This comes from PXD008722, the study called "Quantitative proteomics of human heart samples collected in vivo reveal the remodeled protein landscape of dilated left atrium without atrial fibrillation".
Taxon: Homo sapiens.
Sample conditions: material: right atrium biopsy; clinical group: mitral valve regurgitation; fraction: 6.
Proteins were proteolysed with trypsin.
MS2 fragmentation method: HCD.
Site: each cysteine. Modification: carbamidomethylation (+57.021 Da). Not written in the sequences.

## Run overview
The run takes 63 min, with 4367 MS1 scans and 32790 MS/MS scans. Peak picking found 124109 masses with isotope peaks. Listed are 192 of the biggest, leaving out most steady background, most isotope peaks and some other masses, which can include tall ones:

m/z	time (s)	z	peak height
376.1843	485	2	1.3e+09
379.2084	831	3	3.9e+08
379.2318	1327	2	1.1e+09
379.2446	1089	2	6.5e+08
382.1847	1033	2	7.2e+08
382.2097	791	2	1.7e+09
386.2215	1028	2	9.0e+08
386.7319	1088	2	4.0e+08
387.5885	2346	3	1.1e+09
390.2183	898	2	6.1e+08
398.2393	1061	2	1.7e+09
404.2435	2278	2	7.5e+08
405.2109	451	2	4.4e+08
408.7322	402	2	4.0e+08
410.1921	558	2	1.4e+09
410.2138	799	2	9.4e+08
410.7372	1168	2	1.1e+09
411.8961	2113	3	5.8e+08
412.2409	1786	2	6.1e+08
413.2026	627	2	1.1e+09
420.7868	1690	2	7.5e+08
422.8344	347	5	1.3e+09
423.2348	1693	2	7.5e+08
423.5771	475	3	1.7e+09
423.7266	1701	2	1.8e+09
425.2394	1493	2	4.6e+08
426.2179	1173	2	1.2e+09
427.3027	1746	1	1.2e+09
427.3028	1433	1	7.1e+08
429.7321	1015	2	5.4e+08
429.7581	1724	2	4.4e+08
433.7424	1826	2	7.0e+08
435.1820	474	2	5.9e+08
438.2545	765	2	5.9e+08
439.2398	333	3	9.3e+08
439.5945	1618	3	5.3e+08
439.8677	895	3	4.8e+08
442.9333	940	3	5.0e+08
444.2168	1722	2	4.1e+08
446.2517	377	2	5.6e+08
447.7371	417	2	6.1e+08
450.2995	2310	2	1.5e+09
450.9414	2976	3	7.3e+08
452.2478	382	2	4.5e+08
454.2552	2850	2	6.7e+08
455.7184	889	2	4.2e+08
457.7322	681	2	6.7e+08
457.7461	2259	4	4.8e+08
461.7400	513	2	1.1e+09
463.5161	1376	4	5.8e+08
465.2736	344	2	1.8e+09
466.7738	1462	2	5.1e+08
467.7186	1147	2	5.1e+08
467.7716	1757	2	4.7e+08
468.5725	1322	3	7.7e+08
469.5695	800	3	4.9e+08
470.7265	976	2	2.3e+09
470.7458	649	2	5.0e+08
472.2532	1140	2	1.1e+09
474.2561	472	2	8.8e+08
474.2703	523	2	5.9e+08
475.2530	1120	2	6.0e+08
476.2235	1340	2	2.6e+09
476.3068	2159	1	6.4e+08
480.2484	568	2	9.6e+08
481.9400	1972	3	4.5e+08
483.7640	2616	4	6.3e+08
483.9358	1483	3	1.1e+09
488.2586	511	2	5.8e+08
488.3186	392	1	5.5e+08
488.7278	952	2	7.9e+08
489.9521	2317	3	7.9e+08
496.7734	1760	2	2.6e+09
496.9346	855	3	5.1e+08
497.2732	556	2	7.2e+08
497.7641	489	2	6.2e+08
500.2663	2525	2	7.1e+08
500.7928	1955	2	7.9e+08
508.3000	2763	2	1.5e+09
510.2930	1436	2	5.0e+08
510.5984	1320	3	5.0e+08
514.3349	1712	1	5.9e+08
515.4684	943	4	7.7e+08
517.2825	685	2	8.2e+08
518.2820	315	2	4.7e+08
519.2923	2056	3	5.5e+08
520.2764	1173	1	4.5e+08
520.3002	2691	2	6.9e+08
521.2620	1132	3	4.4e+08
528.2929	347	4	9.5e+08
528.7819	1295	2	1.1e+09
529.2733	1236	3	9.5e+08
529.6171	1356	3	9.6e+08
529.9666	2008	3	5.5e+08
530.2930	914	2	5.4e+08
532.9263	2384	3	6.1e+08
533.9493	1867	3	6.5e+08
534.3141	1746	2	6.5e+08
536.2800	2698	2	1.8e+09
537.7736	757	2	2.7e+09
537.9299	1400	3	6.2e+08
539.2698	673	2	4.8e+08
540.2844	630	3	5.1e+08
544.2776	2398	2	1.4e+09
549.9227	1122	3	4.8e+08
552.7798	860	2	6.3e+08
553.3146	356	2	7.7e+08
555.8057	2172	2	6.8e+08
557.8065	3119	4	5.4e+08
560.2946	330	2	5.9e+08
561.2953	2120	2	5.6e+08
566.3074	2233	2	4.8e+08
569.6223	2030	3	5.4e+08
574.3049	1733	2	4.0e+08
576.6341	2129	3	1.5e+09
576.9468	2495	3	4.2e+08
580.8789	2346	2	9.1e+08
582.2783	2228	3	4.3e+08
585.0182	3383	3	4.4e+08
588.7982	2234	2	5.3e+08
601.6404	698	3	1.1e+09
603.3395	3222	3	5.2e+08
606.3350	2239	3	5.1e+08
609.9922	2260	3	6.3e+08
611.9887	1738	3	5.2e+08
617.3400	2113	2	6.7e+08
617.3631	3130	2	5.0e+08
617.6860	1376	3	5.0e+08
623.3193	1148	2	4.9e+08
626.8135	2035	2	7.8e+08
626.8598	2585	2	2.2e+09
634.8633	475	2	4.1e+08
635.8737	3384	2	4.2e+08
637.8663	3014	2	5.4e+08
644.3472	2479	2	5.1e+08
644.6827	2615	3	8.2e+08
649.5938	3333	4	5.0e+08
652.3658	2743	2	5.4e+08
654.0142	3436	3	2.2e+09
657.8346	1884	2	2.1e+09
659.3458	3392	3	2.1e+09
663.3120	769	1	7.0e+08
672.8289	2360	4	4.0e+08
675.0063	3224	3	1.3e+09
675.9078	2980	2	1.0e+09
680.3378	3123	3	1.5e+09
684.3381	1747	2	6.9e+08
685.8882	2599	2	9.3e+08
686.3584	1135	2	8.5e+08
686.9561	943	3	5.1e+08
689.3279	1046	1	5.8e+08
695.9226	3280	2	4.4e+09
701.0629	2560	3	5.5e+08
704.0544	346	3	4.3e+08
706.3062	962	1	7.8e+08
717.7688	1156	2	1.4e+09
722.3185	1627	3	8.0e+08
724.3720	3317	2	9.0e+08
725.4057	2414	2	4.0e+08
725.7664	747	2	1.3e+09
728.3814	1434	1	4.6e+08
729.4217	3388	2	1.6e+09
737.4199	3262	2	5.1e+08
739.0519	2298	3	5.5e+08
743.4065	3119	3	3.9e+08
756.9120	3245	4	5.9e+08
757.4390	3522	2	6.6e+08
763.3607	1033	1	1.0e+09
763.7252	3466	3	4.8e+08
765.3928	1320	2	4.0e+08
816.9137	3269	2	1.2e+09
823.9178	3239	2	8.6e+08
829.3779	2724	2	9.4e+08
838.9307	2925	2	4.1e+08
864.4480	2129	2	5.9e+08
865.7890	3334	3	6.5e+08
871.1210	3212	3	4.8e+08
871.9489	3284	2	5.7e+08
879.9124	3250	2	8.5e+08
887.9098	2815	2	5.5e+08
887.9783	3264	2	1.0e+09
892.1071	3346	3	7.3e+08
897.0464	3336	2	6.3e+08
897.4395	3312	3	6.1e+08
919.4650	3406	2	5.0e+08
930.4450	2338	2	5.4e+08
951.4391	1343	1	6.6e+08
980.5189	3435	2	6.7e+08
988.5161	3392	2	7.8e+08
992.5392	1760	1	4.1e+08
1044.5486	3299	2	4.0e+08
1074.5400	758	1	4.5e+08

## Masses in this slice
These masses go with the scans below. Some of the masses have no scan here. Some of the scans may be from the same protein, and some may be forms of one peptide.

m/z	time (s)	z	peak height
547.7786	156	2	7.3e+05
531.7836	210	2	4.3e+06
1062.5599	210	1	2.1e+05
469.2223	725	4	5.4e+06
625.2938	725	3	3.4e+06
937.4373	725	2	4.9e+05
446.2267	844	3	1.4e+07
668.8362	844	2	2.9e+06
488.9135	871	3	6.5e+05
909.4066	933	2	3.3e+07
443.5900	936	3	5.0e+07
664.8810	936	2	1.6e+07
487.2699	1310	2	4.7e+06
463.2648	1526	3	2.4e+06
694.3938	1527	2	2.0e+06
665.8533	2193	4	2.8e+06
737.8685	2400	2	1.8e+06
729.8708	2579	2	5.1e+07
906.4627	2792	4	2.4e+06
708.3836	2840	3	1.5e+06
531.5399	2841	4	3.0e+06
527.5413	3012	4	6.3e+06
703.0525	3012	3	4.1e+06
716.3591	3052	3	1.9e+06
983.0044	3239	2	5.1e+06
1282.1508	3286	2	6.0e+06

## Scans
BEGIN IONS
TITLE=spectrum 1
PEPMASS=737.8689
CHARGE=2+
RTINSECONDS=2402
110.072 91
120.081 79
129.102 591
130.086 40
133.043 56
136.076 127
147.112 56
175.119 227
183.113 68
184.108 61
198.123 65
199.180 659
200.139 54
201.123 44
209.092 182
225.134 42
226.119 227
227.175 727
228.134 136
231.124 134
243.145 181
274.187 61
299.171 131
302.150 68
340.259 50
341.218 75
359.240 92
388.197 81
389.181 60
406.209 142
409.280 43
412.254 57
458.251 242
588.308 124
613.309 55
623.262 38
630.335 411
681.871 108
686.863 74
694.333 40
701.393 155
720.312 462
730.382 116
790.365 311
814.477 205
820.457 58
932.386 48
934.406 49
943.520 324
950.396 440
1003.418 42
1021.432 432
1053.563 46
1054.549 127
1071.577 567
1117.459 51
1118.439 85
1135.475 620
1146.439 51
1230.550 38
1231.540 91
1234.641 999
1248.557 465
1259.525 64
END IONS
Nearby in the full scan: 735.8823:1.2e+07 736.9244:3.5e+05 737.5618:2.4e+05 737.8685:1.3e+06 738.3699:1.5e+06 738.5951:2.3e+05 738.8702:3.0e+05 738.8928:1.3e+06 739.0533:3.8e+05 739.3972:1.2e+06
Marked peaks: y1 = 175.119 | y2 = 274.187 | y5 = 630.335 | y6 = 790.365 | y7 = 950.396 | y8 = 1021.432 | y9 = 1135.475 | y10 = 1248.557 | b2 = 227.175 | b3 = 340.259 | y5-17 = 613.309 | y9-17 = 1118.439 | y10-17 = 1231.540 | a2 = 199.180 | internal-LNA = 299.171 | internal-LLN = 341.218 | internal-LLNA = 412.254 | immonium C(cam) = 133.043
Ranking:
  ILLNACCP[Oxidation]GWVR | 0.40
  ILLNACCPGW[Oxidation]VR | 0.30

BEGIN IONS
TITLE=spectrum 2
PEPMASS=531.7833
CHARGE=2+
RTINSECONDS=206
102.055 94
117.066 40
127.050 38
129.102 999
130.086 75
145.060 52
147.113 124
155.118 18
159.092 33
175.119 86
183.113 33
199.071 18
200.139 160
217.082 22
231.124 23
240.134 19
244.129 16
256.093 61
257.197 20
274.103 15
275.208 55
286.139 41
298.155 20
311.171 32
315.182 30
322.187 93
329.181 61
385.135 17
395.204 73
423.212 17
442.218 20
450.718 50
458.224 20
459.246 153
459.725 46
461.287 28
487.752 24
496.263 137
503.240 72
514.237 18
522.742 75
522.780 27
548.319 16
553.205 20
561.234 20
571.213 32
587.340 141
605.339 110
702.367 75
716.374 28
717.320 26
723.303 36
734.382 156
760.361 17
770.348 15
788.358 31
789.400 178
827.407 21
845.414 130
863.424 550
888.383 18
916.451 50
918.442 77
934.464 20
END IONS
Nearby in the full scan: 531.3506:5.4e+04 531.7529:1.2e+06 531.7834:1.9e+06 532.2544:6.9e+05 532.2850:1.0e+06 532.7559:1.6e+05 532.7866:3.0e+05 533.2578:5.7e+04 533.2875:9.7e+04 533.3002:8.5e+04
Marked peaks: y1 = 147.113 | y2 = 275.208 | y3 = 461.287 | y4 = 548.319 | y5 = 605.339 | y6 = 734.382 | y7 = 863.424 | y8^2 = 496.263 | b2 = 200.139 | b3 = 329.181 | b4 = 458.224 | b7 = 788.358 | b8 = 916.451 | y1-18 = 129.102 | y1-17 = 130.086 | y2-18 = 257.197 | y6-18 = 716.374 | y7-18 = 845.414 | y7-18^2 = 423.212 | y8-17^2 = 487.752 | b2-17 = 183.113 | b3-18 = 311.171 | b7-18 = 770.348 | a7 = 760.361 | parent-18^2 = 522.780 | internal-WK = 315.182 | immonium E = 102.055 | immonium W = 159.092
Ranking:
  AKEEGSWKK | 0.99
Another precursor seems to contribute: GSESDKHFR, charge 2, m/z 531.75; its peaks: b2 = 145.060 | y1 = 175.119 | b3 = 274.103 | y2 = 322.187 | y3 = 459.246 | y4 = 587.340 | y5 = 702.367 | y6 = 789.400 | b8 = 888.383 | y7 = 918.442

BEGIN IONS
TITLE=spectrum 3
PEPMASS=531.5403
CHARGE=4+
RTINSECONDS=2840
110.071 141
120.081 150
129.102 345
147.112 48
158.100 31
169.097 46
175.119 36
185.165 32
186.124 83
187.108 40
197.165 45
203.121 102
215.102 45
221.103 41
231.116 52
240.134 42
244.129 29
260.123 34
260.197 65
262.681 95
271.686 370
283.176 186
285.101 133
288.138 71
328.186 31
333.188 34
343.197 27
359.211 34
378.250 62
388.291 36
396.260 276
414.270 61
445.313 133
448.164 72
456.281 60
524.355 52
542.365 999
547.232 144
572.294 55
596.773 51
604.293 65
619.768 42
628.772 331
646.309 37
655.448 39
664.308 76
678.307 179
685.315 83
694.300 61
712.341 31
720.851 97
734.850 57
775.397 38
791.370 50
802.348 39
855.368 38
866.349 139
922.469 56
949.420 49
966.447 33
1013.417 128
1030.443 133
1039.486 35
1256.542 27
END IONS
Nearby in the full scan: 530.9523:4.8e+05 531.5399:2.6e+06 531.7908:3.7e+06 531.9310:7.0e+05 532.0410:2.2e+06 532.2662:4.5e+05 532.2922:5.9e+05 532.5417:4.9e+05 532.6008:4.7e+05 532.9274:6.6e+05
Marked peaks: y1 = 147.112 | y2 = 260.197 | y3 = 388.291 | y4 = 445.313 | y5 = 542.365 | y5^2 = 271.686 | y6 = 655.448 | b2 = 285.101 | b3 = 448.164 | b4 = 547.232 | b5 = 694.300 | b7 = 866.349 | b8 = 1013.417 | b10 = 1256.542 | b10^2 = 628.772 | b11^2 = 678.307 | b12^2 = 734.850 | y1-18 = 129.102 | b2-64 = 221.103 | b7-64 = 802.348 | b8-64 = 949.420 | b10-18^2 = 619.768 | internal-GK = 186.124 | internal-DV-28 = 187.108 | internal-DV = 215.102 | internal-KD = 244.129 | internal-PGK = 283.176 | internal-DVL = 328.186 | internal-KDV = 343.197 | internal-IPGK = 396.260 | internal-KDVL = 456.281 | immonium H = 110.071 | immonium F = 120.081
Ranking:
  HM[Oxidation]YVFGDFKDVLIPGKLK | 0.99

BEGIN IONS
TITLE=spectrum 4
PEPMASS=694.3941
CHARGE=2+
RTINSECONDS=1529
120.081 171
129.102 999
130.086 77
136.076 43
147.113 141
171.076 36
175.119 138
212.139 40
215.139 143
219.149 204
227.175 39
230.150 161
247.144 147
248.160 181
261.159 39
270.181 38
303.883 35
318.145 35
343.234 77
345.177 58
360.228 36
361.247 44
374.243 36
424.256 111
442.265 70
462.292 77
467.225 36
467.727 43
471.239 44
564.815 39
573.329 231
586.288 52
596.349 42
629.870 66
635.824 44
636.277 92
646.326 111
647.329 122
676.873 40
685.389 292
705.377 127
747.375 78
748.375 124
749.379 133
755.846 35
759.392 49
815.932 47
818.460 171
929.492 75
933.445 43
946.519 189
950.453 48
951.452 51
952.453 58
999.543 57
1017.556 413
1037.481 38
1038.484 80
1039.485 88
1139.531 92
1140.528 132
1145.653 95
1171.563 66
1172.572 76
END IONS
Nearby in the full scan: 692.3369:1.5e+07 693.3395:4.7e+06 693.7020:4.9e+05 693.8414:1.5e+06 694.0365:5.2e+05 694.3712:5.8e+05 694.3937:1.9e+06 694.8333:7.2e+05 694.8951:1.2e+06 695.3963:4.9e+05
Marked peaks: y1 = 147.113 | y2 = 248.160 | y3 = 361.247 | y4 = 462.292 | y6 = 705.377 | y7 = 818.460 | y8 = 946.519 | y9 = 1017.556 | y10 = 1145.653 | y10^2 = 573.329 | y11^2 = 629.870 | b4 = 442.265 | y1-18 = 129.102 | y1-17 = 130.086 | y2-18 = 230.150 | y8-17 = 929.492 | y9-18 = 999.543 | y10-17^2 = 564.815 | b4-18 = 424.256 | a2 = 215.139 | a3 = 343.234 | parent-18^2 = 685.389
Ranking:
  ELKAQLNETLTK | 0.99

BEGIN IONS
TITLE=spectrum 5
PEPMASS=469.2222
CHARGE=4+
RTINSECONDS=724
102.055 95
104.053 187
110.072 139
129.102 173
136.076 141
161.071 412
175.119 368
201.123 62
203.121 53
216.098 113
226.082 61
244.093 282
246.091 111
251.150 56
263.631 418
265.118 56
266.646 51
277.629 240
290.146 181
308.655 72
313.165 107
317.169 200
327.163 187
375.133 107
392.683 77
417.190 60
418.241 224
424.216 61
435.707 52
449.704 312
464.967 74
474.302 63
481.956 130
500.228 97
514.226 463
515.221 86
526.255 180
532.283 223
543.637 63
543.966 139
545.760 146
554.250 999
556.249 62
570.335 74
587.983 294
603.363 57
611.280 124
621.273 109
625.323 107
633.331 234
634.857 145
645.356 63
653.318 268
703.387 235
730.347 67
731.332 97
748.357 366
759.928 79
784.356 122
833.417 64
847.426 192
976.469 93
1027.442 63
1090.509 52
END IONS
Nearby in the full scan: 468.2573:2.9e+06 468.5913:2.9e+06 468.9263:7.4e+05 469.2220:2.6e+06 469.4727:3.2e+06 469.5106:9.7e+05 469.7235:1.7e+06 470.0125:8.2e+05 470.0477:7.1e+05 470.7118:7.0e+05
Marked peaks: y1 = 175.119 | y2 = 290.146 | y3 = 418.241 | y4 = 532.283 | y4^2 = 266.646 | y5 = 633.331 | y5^2 = 317.169 | y6 = 748.357 | y7 = 847.426 | y7^2 = 424.216 | y8 = 976.469 | y9 = 1090.509 | y9^2 = 545.760 | y10^2 = 611.280 | b3 = 417.190 | b4 = 554.250 | b4^2 = 277.629 | b5 = 653.318 | b5^2 = 327.163 | b6 = 784.356 | b6^2 = 392.683 | b7^2 = 449.704 | b8 = 1027.442 | b8^2 = 514.226 | b10^2 = 621.273 | y5-17^2 = 308.655 | y6-18 = 730.347 | y6-17 = 731.332 | a4 = 526.255 | a5 = 625.323 | parent-17^4 = 464.967 | internal-TN = 216.098 | internal-NE-18 = 226.082 | internal-NE = 244.093 | internal-MN = 246.091 | internal-MNE = 375.133 | immonium E = 102.055 | immonium M = 104.053 | immonium H = 110.072
Ranking:
  MREHVMNEVDTNKDR | 0.99

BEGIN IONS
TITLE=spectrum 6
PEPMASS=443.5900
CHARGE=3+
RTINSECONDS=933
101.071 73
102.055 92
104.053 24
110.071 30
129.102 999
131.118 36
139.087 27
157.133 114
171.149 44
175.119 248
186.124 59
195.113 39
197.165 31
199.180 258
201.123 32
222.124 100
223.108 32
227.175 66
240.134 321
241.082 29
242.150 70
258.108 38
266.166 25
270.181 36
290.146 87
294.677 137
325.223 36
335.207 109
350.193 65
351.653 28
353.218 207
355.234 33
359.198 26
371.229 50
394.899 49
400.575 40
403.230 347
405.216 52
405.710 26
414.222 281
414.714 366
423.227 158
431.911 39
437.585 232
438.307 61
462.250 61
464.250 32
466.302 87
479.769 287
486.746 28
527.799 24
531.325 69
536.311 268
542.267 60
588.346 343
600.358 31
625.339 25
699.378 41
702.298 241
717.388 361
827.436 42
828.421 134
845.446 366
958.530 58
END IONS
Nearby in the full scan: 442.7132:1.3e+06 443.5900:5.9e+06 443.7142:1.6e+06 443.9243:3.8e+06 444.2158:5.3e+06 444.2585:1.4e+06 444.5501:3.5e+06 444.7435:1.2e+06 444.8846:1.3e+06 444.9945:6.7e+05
Marked peaks: y1 = 175.119 | y2 = 290.146 | y3 = 403.230 | y4 = 531.325 | y4^2 = 266.166 | y5 = 588.346 | y5^2 = 294.677 | y6 = 717.388 | y6^2 = 359.198 | y7 = 845.446 | y7^2 = 423.227 | y8 = 958.530 | y8^2 = 479.769 | y9^2 = 536.311 | y10^2 = 600.358 | y10^3 = 400.575 | b3 = 371.229 | y6-18 = 699.378 | y6-18^2 = 350.193 | y7-18 = 827.436 | y7-17 = 828.421 | y7-18^2 = 414.222 | y7-17^2 = 414.714 | y9-17^2 = 527.799 | b2-18 = 240.134 | b3-18 = 353.218 | b4-18 = 466.302 | a1 = 102.055 | parent-18^3 = 437.585 | internal-GK = 186.124 | internal-LI-28 = 199.180 | internal-LI = 227.175 | internal-IQ = 242.150 | internal-QE = 258.108 | internal-LIQ = 355.234 | immonium Q = 101.071
Ranking:
  EKLIQEGKLDR | 0.99

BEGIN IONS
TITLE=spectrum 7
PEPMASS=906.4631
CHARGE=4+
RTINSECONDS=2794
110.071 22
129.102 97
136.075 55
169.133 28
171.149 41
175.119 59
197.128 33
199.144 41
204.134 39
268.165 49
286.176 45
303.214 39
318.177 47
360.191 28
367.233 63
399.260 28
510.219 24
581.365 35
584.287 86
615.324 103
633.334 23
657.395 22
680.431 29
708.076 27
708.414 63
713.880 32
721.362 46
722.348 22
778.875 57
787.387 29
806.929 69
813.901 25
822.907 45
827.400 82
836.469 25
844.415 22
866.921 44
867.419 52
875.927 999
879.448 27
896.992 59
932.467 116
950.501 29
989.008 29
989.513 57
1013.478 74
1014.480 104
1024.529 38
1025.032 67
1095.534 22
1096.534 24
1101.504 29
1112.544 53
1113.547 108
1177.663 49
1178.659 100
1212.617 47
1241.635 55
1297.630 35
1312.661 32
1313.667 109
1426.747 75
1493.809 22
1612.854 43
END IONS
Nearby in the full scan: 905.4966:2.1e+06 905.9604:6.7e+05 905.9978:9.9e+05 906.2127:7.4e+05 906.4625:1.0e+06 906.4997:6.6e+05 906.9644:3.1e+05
Marked peaks: y1 = 175.119 | y2 = 303.214 | y8 = 950.501 | y11 = 1241.635 | y13^2 = 721.362 | y14^2 = 778.875 | y15^2 = 827.400 | y16^2 = 875.927 | y16^3 = 584.287 | y17^2 = 932.467 | y18^2 = 989.008 | y19^2 = 1024.529 | b11 = 1101.504 | b13 = 1297.630 | b15^2 = 787.387 | b16^2 = 822.907 | b17^2 = 879.448 | y16-18^2 = 866.921 | y16-17^2 = 867.419 | b16-18^2 = 813.901 | internal-PV-28 = 169.133 | internal-PV = 197.128 | internal-PVY = 360.191 | internal-PPDAE = 510.219 | internal-PVYLAL = 657.395 | immonium H = 110.071 | immonium Y = 136.075 | y18^2+i = 989.513 | y19^2+i = 1025.032
Ranking:
  ATKSPEEGAETPVYLALLPPDAEGPHGQFVSEKR picked at isotope +2 | 0.90

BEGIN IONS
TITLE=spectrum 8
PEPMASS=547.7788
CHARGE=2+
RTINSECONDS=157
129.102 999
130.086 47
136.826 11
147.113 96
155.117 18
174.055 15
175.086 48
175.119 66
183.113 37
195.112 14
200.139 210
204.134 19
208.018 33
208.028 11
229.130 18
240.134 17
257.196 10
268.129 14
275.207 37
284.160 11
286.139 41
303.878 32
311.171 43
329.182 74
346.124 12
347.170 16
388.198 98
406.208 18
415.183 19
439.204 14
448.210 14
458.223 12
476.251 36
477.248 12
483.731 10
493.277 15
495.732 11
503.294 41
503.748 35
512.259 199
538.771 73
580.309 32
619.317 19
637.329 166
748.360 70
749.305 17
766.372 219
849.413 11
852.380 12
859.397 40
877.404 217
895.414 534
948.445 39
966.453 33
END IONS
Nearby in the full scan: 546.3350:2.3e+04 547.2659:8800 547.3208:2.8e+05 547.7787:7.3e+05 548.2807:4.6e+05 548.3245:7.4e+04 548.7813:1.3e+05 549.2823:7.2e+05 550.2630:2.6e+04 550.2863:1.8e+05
Relative to scan 2, this peptide measures about 31.99 Da heavier. The peaks in common include that scan's b2, b3, b4, y1 and y2. Moved by the same mass: that scan's b8 to 948.445, y3 to 493.277, y4 to 580.309, y5 to 637.329, y6 to 766.372.
Marked peaks: y1 = 147.113 | y2 = 275.207 | y3 = 493.277 | y4 = 580.309 | y5 = 637.329 | y6 = 766.372 | y7 = 895.414 | y7^2 = 448.210 | y8^2 = 512.259 | b2 = 200.139 | b3 = 329.182 | b4 = 458.223 | b8 = 948.445 | y1-18 = 129.102 | y1-17 = 130.086 | y2-18 = 257.196 | y3-17 = 476.251 | y5-18 = 619.317 | y6-18 = 748.360 | y7-18 = 877.404 | y7-18^2 = 439.204 | y8-17^2 = 503.748 | b2-17 = 183.113 | b3-18 = 311.171 | parent-18^2 = 538.771 | internal-W[Dioxidation]K = 347.170
Ranking:
  AKEEGSW[Dioxidation]KK | 0.90

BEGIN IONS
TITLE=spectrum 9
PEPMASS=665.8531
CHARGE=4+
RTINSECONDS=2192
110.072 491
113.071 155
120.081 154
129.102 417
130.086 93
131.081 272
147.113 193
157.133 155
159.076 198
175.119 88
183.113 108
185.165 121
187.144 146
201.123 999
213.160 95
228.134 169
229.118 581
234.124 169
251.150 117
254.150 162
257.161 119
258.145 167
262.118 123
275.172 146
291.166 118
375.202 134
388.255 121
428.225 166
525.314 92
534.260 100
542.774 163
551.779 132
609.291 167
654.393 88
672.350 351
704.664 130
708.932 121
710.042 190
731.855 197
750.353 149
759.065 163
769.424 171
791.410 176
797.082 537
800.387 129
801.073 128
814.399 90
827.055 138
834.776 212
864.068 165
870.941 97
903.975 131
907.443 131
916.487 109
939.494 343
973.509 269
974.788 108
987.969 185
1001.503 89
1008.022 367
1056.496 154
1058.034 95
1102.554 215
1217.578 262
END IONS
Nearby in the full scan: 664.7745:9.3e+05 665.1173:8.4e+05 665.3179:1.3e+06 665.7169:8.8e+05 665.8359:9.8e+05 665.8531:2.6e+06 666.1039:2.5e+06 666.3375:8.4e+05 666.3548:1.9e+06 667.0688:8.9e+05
Marked peaks: y1 = 147.113 | y2 = 275.172 | y3 = 388.255 | y4 = 525.314 | y11^2 = 708.932 | y14^2 = 903.975 | y15^2 = 939.494 | y16^2 = 1008.022 | y16^3 = 672.350 | y17^3 = 710.042 | y18^3 = 759.065 | y19^3 = 797.082 | y20^3 = 834.776 | b2 = 159.076 | y1-18 = 129.102 | y1-17 = 130.086 | y2-18 = 257.161 | y2-17 = 258.145 | b3-18 = 254.150 | a2 = 131.081 | internal-INF = 375.202 | immonium H = 110.072 | immonium F = 120.081
Ranking:
  GTINFLHADCDKFRHPLLHIQK | 0.99

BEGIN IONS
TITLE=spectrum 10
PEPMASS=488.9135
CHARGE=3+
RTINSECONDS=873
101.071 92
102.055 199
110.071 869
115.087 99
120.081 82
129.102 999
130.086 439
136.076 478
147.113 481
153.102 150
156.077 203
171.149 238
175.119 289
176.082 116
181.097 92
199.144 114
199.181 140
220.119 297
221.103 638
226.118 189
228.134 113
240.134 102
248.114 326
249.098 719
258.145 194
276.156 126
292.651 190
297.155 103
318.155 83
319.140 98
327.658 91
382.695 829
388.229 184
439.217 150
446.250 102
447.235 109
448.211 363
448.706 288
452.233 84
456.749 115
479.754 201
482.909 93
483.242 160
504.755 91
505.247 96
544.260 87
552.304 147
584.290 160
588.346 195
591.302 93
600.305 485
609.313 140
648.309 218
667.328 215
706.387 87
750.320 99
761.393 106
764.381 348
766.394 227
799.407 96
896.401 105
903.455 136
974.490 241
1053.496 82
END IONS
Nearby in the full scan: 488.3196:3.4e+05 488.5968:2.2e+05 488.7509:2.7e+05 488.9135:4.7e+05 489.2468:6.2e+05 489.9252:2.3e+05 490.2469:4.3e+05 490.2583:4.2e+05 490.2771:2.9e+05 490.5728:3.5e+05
Marked peaks: y1 = 147.113 | y2 = 276.156 | y3 = 439.217 | y4 = 552.304 | y5 = 667.328 | y6 = 766.394 | y7 = 903.455 | y7^2 = 452.233 | y8 = 974.490 | y10^2 = 600.305 | y1-18 = 129.102 | y1-17 = 130.086 | y2-18 = 258.145 | y10-18^2 = 591.302 | b2-18 = 248.114 | b2-17 = 249.098 | b5-18 = 544.260 | b8-17 = 896.401 | b8-18^2 = 448.211 | b8-17^2 = 448.706 | b9-18^2 = 504.755 | b9-17^2 = 505.247 | a1 = 101.071 | parent-18^3 = 482.909 | parent-17^3 = 483.242 | internal-PQ = 226.118 | internal-PQA = 297.155 | internal-PQAHVD = 648.309 | immonium E = 102.055 | immonium H = 110.071 | immonium Y = 136.076
Ranking:
  QHPQAHVDIYEK | 0.99

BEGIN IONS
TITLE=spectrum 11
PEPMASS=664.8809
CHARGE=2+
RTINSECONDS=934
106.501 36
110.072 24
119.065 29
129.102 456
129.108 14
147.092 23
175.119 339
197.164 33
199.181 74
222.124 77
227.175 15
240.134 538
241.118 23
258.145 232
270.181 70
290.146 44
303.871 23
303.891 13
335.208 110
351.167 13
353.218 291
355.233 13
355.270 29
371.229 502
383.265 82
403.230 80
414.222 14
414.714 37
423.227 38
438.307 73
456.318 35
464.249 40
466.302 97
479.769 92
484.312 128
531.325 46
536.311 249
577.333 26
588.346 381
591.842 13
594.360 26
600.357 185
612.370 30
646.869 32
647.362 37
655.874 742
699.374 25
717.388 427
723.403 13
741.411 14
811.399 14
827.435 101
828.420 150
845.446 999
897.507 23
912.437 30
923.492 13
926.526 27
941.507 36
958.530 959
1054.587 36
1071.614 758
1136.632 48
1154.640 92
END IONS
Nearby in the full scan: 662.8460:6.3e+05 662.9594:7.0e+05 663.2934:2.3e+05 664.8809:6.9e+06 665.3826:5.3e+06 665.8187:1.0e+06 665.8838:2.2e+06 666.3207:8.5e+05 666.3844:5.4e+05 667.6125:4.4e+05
Same neutral mass as scan 6, at another charge and at about the same time. Shared peaks include that scan's y5, y6, y7, y7^2, y8, y8^2, y9^2 and y10^2.
Marked peaks: y1 = 175.119 | y2 = 290.146 | y3 = 403.230 | y4 = 531.325 | y5 = 588.346 | y6 = 717.388 | y7 = 845.446 | y7^2 = 423.227 | y8 = 958.530 | y8^2 = 479.769 | y9 = 1071.614 | y9^2 = 536.311 | y10^2 = 600.357 | b2 = 258.145 | b3 = 371.229 | b4 = 484.312 | b5 = 612.370 | b6 = 741.411 | b8 = 926.526 | b10 = 1154.640 | y6-18 = 699.374 | y7-18 = 827.435 | y7-17 = 828.420 | y7-18^2 = 414.222 | y7-17^2 = 414.714 | y8-17 = 941.507 | y9-17 = 1054.587 | y10-17^2 = 591.842 | b2-18 = 240.134 | b2-17 = 241.118 | b3-18 = 353.218 | b4-18 = 466.302 | b5-18 = 594.360 | b6-18 = 723.403 | b10-18 = 1136.632 | a4 = 456.318 | parent-18^2 = 655.874 | internal-LI-28 = 199.181 | internal-LI = 227.175 | internal-LIQ = 355.233 | internal-KLI = 355.270
Ranking:
  EKLIQEGKLDR | 0.99

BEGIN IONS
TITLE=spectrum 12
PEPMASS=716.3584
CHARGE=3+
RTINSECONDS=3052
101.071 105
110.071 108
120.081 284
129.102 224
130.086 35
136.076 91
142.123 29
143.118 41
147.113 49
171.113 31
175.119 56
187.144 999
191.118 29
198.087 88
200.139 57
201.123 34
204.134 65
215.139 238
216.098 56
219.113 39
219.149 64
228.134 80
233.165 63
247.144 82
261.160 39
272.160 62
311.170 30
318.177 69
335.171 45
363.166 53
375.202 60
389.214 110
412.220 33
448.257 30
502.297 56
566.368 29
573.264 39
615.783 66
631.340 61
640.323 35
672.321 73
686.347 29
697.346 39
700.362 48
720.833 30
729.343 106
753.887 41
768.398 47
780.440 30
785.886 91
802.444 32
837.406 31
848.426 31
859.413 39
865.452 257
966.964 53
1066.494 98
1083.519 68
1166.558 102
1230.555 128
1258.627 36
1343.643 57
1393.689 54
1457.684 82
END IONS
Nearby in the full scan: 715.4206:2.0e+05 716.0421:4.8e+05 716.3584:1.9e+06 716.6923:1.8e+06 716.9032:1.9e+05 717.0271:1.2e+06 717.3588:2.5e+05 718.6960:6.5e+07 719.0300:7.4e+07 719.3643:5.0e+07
Marked peaks: y1 = 147.113 | y2 = 204.134 | y3 = 318.177 | y4 = 389.214 | y5 = 502.297 | y6 = 631.340 | y7 = 768.398 | y8 = 865.452 | y9 = 1083.519 | y10 = 1230.555 | y10^2 = 615.783 | y11 = 1343.643 | y11^2 = 672.321 | y12 = 1457.684 | y12^2 = 729.343 | y13^2 = 785.886 | y14^2 = 859.413 | y17^2 = 966.964 | b2 = 215.139 | b3 = 272.160 | y1-18 = 129.102 | y1-17 = 130.086 | y8-17 = 848.426 | y9-17 = 1066.494 | y10-64 = 1166.558 | y11-64^2 = 640.323 | y12-64 = 1393.689 | y12-64^2 = 697.346 | y12-17^2 = 720.833 | y13-64^2 = 753.887 | b5-18 = 412.220 | a2 = 187.144 | internal-LG-28 = 143.118 | internal-LG = 171.113 | internal-AF-28 = 191.118 | internal-GSA-18 = 198.087 | internal-LN-28 = 200.139 | internal-GSA = 216.098 | internal-AF = 219.113 | internal-LN = 228.134 | internal-FL-28 = 233.165 | internal-FL = 261.160 | internal-GSAF = 363.166 | internal-FLN = 375.202 | immonium H = 110.071 | immonium F = 120.081
Ranking:
  TLGSAFLNIM[Oxidation]W[Dioxidation]PHEIANGK | 0.90

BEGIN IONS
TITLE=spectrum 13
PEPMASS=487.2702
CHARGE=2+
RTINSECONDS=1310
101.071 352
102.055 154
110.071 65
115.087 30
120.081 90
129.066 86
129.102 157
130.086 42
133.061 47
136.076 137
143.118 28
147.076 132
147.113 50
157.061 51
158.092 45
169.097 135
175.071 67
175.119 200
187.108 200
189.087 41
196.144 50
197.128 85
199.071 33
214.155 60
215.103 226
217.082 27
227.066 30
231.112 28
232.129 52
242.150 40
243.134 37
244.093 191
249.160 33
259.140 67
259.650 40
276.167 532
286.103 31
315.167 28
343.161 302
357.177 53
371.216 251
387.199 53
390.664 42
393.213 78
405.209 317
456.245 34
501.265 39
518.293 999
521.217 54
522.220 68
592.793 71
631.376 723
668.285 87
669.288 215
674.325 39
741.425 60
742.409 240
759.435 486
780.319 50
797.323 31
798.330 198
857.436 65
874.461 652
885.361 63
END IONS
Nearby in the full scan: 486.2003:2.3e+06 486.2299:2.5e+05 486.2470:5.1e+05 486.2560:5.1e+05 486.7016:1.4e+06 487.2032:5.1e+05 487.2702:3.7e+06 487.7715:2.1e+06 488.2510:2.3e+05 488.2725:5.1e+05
Marked peaks: y1 = 175.119 | y2 = 276.167 | y3 = 405.209 | y4 = 518.293 | y4^2 = 259.650 | y5 = 631.376 | y6 = 759.435 | y7 = 874.461 | b2 = 215.103 | b3 = 343.161 | b4 = 456.245 | y1-17 = 158.092 | y2-17 = 259.140 | y3-18 = 387.199 | y4-17 = 501.265 | y6-18 = 741.425 | y6-17 = 742.409 | y6-18^2 = 371.216 | y7-17 = 857.436 | a2 = 187.108 | a3 = 315.167 | internal-QI-28 = 214.155 | internal-QI = 242.150 | internal-LE = 243.134 | internal-DQ = 244.093 | internal-DQI = 357.177 | immonium Q = 101.071 | immonium E = 102.055
Ranking:
  VDQILETR | 0.99

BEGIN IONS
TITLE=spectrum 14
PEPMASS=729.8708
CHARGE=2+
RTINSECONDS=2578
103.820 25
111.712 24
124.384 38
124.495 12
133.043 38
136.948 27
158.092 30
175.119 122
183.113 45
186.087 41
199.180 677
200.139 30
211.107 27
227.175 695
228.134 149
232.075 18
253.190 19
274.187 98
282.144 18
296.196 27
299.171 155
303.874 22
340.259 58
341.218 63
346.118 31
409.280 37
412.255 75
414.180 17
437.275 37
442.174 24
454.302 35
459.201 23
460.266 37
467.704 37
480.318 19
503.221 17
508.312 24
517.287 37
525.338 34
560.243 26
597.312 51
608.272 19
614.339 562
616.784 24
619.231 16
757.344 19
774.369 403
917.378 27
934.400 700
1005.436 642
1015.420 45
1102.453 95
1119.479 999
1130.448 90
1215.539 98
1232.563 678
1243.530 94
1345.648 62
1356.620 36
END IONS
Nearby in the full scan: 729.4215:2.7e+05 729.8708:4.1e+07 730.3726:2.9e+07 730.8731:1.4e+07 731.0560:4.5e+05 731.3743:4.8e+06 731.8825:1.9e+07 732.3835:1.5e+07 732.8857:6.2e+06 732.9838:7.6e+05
Marked peaks: y1 = 175.119 | y2 = 274.187 | y3 = 460.266 | y4 = 517.287 | y5 = 614.339 | y6 = 774.369 | y7 = 934.400 | y7^2 = 467.704 | y8 = 1005.436 | y8^2 = 503.221 | y9 = 1119.479 | y9^2 = 560.243 | y10 = 1232.563 | y10^2 = 616.784 | y11 = 1345.648 | b2 = 227.175 | b3 = 340.259 | b4 = 454.302 | b5 = 525.338 | y1-17 = 158.092 | y5-17 = 597.312 | y6-17 = 757.344 | y7-17 = 917.378 | y9-17 = 1102.453 | y10-17 = 1215.539 | y10-17^2 = 608.272 | b4-17 = 437.275 | b5-17 = 508.312 | a2 = 199.180 | internal-NA = 186.087 | internal-LN-28 = 200.139 | internal-LN = 228.134 | internal-AC = 232.075 | internal-LNA = 299.171 | internal-LLN = 341.218 | internal-NAC = 346.118 | internal-LLNA = 412.255 | internal-LNAC = 459.201 | immonium C(cam) = 133.043
Ranking:
  ILLNACCPGWVR | 0.99

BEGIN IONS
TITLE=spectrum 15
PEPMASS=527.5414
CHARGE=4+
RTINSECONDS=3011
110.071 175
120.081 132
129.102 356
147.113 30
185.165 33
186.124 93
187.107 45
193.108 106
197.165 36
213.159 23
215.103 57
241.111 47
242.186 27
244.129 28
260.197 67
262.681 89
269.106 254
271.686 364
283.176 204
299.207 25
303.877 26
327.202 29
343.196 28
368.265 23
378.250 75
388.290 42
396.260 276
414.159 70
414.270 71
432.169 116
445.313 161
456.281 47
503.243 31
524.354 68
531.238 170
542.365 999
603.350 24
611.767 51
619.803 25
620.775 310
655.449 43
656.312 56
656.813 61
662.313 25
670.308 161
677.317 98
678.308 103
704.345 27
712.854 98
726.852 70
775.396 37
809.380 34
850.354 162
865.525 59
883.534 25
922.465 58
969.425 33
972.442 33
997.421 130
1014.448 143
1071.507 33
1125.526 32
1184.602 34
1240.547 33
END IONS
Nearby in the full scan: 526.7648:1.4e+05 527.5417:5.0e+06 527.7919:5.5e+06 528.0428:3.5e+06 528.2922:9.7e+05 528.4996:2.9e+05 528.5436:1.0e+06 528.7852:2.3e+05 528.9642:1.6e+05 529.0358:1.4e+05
Compared with scan 3, the neutral mass is about 16.00 Da lighter. Recurring here: scan 3's y1, y2, y3, y4, y5, y5^2 and y6. Moved by the same mass: that scan's b2 to 269.106, b3 to 432.169, b4 to 531.238, b5 to 678.308, b7 to 850.354.
Marked peaks: y1 = 147.113 | y2 = 260.197 | y3 = 388.290 | y4 = 445.313 | y5 = 542.365 | y5^2 = 271.686 | y6 = 655.449 | b2 = 269.106 | b3 = 432.169 | b4 = 531.238 | b5 = 678.308 | b7 = 850.354 | b8 = 997.421 | b9 = 1125.526 | b10 = 1240.547 | b10^2 = 620.775 | b11^2 = 670.308 | b12^2 = 726.852 | y1-18 = 129.102 | y2-18 = 242.186 | b3-18 = 414.159 | b10-18^2 = 611.767 | a2 = 241.111 | a4 = 503.243 | a8 = 969.425 | internal-VL-28 = 185.165 | internal-GK = 186.124 | internal-DV-28 = 187.107 | internal-VL = 213.159 | internal-DV = 215.103 | internal-KD = 244.129 | internal-PGK = 283.176 | internal-GKL = 299.207 | internal-KDV = 343.196 | internal-IPGK = 396.260 | internal-KDVL = 456.281 | immonium H = 110.071 | immonium F = 120.081
Ranking:
  HMYVFGDFKDVLIPGKLK | 0.99

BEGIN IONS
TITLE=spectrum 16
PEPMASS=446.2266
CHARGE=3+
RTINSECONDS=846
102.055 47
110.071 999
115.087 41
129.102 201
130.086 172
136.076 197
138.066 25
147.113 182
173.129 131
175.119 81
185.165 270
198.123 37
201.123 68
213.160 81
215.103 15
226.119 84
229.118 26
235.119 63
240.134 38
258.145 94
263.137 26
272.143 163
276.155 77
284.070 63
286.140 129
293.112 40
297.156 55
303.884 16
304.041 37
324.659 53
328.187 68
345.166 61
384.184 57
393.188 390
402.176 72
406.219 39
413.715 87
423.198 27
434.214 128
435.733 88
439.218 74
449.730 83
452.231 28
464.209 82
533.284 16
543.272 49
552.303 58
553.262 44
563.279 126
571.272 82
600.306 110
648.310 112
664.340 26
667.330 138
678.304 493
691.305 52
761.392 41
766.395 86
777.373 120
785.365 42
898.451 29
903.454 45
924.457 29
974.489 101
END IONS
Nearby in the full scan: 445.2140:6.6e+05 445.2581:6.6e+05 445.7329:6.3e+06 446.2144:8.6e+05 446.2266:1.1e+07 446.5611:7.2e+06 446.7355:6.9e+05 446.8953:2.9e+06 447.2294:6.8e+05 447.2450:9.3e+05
Against scan 10, this peptide measures about 128.06 Da lighter. Recurring here: that scan's y3, y4, y5, y6, y7, y7^2, y8 and y10^2.
Marked peaks: y1 = 147.113 | y2 = 276.155 | y3 = 439.218 | y4 = 552.303 | y5 = 667.330 | y6 = 766.395 | y7 = 903.454 | y7^2 = 452.231 | y8 = 974.489 | y10^2 = 600.306 | b2 = 235.119 | b4 = 434.214 | b5 = 571.272 | b5^2 = 286.140 | b7 = 785.365 | b7^2 = 393.188 | b8 = 898.451 | b8^2 = 449.730 | y1-18 = 129.102 | y1-17 = 130.086 | y2-18 = 258.145 | b3-18 = 345.166 | b5-18 = 553.262 | b7-18^2 = 384.184 | a4 = 406.219 | internal-PQ-28 = 198.123 | internal-DI-28 = 201.123 | internal-VD = 215.103 | internal-PQ = 226.119 | internal-DI = 229.118 | internal-YE = 293.112 | internal-PQA = 297.156 | internal-VDI = 328.187 | internal-AHVD = 423.198 | internal-PQAHV = 533.284 | internal-PQAHVD = 648.310 | immonium E = 102.055 | immonium H = 110.071 | immonium Y = 136.076
Ranking:
  HPQAHVDIYEK | 0.99

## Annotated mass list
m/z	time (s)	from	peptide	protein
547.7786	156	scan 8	AKEEGSW[Dioxidation]KK	ATP1B1
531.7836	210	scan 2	AKEEGSWKK	ATP1B1
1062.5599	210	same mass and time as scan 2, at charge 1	AKEEGSWKK	ATP1B1
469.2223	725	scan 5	MREHVMNEVDTNKDR	NUCB2
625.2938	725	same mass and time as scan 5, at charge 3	MREHVMNEVDTNKDR	NUCB2
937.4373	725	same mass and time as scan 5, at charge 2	MREHVMNEVDTNKDR	NUCB2
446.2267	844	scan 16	HPQAHVDIYEK	FDXR
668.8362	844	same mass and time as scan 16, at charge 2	HPQAHVDIYEK	FDXR
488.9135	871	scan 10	QHPQAHVDIYEK	a variant or close relative of FDXR
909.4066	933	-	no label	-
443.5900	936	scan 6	EKLIQEGKLDR	NDUFB4
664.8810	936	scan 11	EKLIQEGKLDR	NDUFB4
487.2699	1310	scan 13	VDQILETR	ITGA7
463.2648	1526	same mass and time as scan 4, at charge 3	ELKAQLNETLTK	a variant or close relative of KTN1
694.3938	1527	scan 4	ELKAQLNETLTK	a variant or close relative of KTN1
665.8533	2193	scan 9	GTINFLHADCDKFRHPLLHIQK	ERP44
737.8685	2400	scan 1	ILLNACCP[Oxidation]GWVR (only a guess)	CBR1, if the peptide is right
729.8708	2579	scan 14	ILLNACCPGWVR	CBR1
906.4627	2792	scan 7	ATKSPEEGAETPVYLALLPPDAEGPHGQFVSEKR picked at isotope +2	CBR1
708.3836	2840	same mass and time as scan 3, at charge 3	HM[Oxidation]YVFGDFKDVLIPGKLK	ERP44
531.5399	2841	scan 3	HM[Oxidation]YVFGDFKDVLIPGKLK	ERP44
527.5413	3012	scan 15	HMYVFGDFKDVLIPGKLK	ERP44
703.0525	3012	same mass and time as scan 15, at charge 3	HMYVFGDFKDVLIPGKLK	ERP44
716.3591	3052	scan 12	TLGSAFLNIM[Oxidation]W[Dioxidation]PHEIANGK	ITGA7
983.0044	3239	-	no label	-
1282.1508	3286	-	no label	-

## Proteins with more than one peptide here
- Scans 3, 9 and 15: 2 peptides of Endoplasmic reticulum resident protein 44 (ERP44, Q9BS26). These scans cover residues 292-313 and 328-345 of its 406 residues.
- Scans 7 and 14: 2 peptides of Carbonyl reductase [NADPH] 1 (CBR1, P16152). These scans cover residues 221-232 and 240-273 of its 277 residues. Scan 1 may belong here too.
- Scans 10 and 16: 2 peptides of NADPH:adrenodoxin oxidoreductase, mitochondrial (FDXR, P22570) or of its close relatives.
- Scans 12 and 13: 2 peptides of Integrin alpha-7 (ITGA7, Q13683). These scans cover residues 150-157 and 899-917 of its 1181 residues.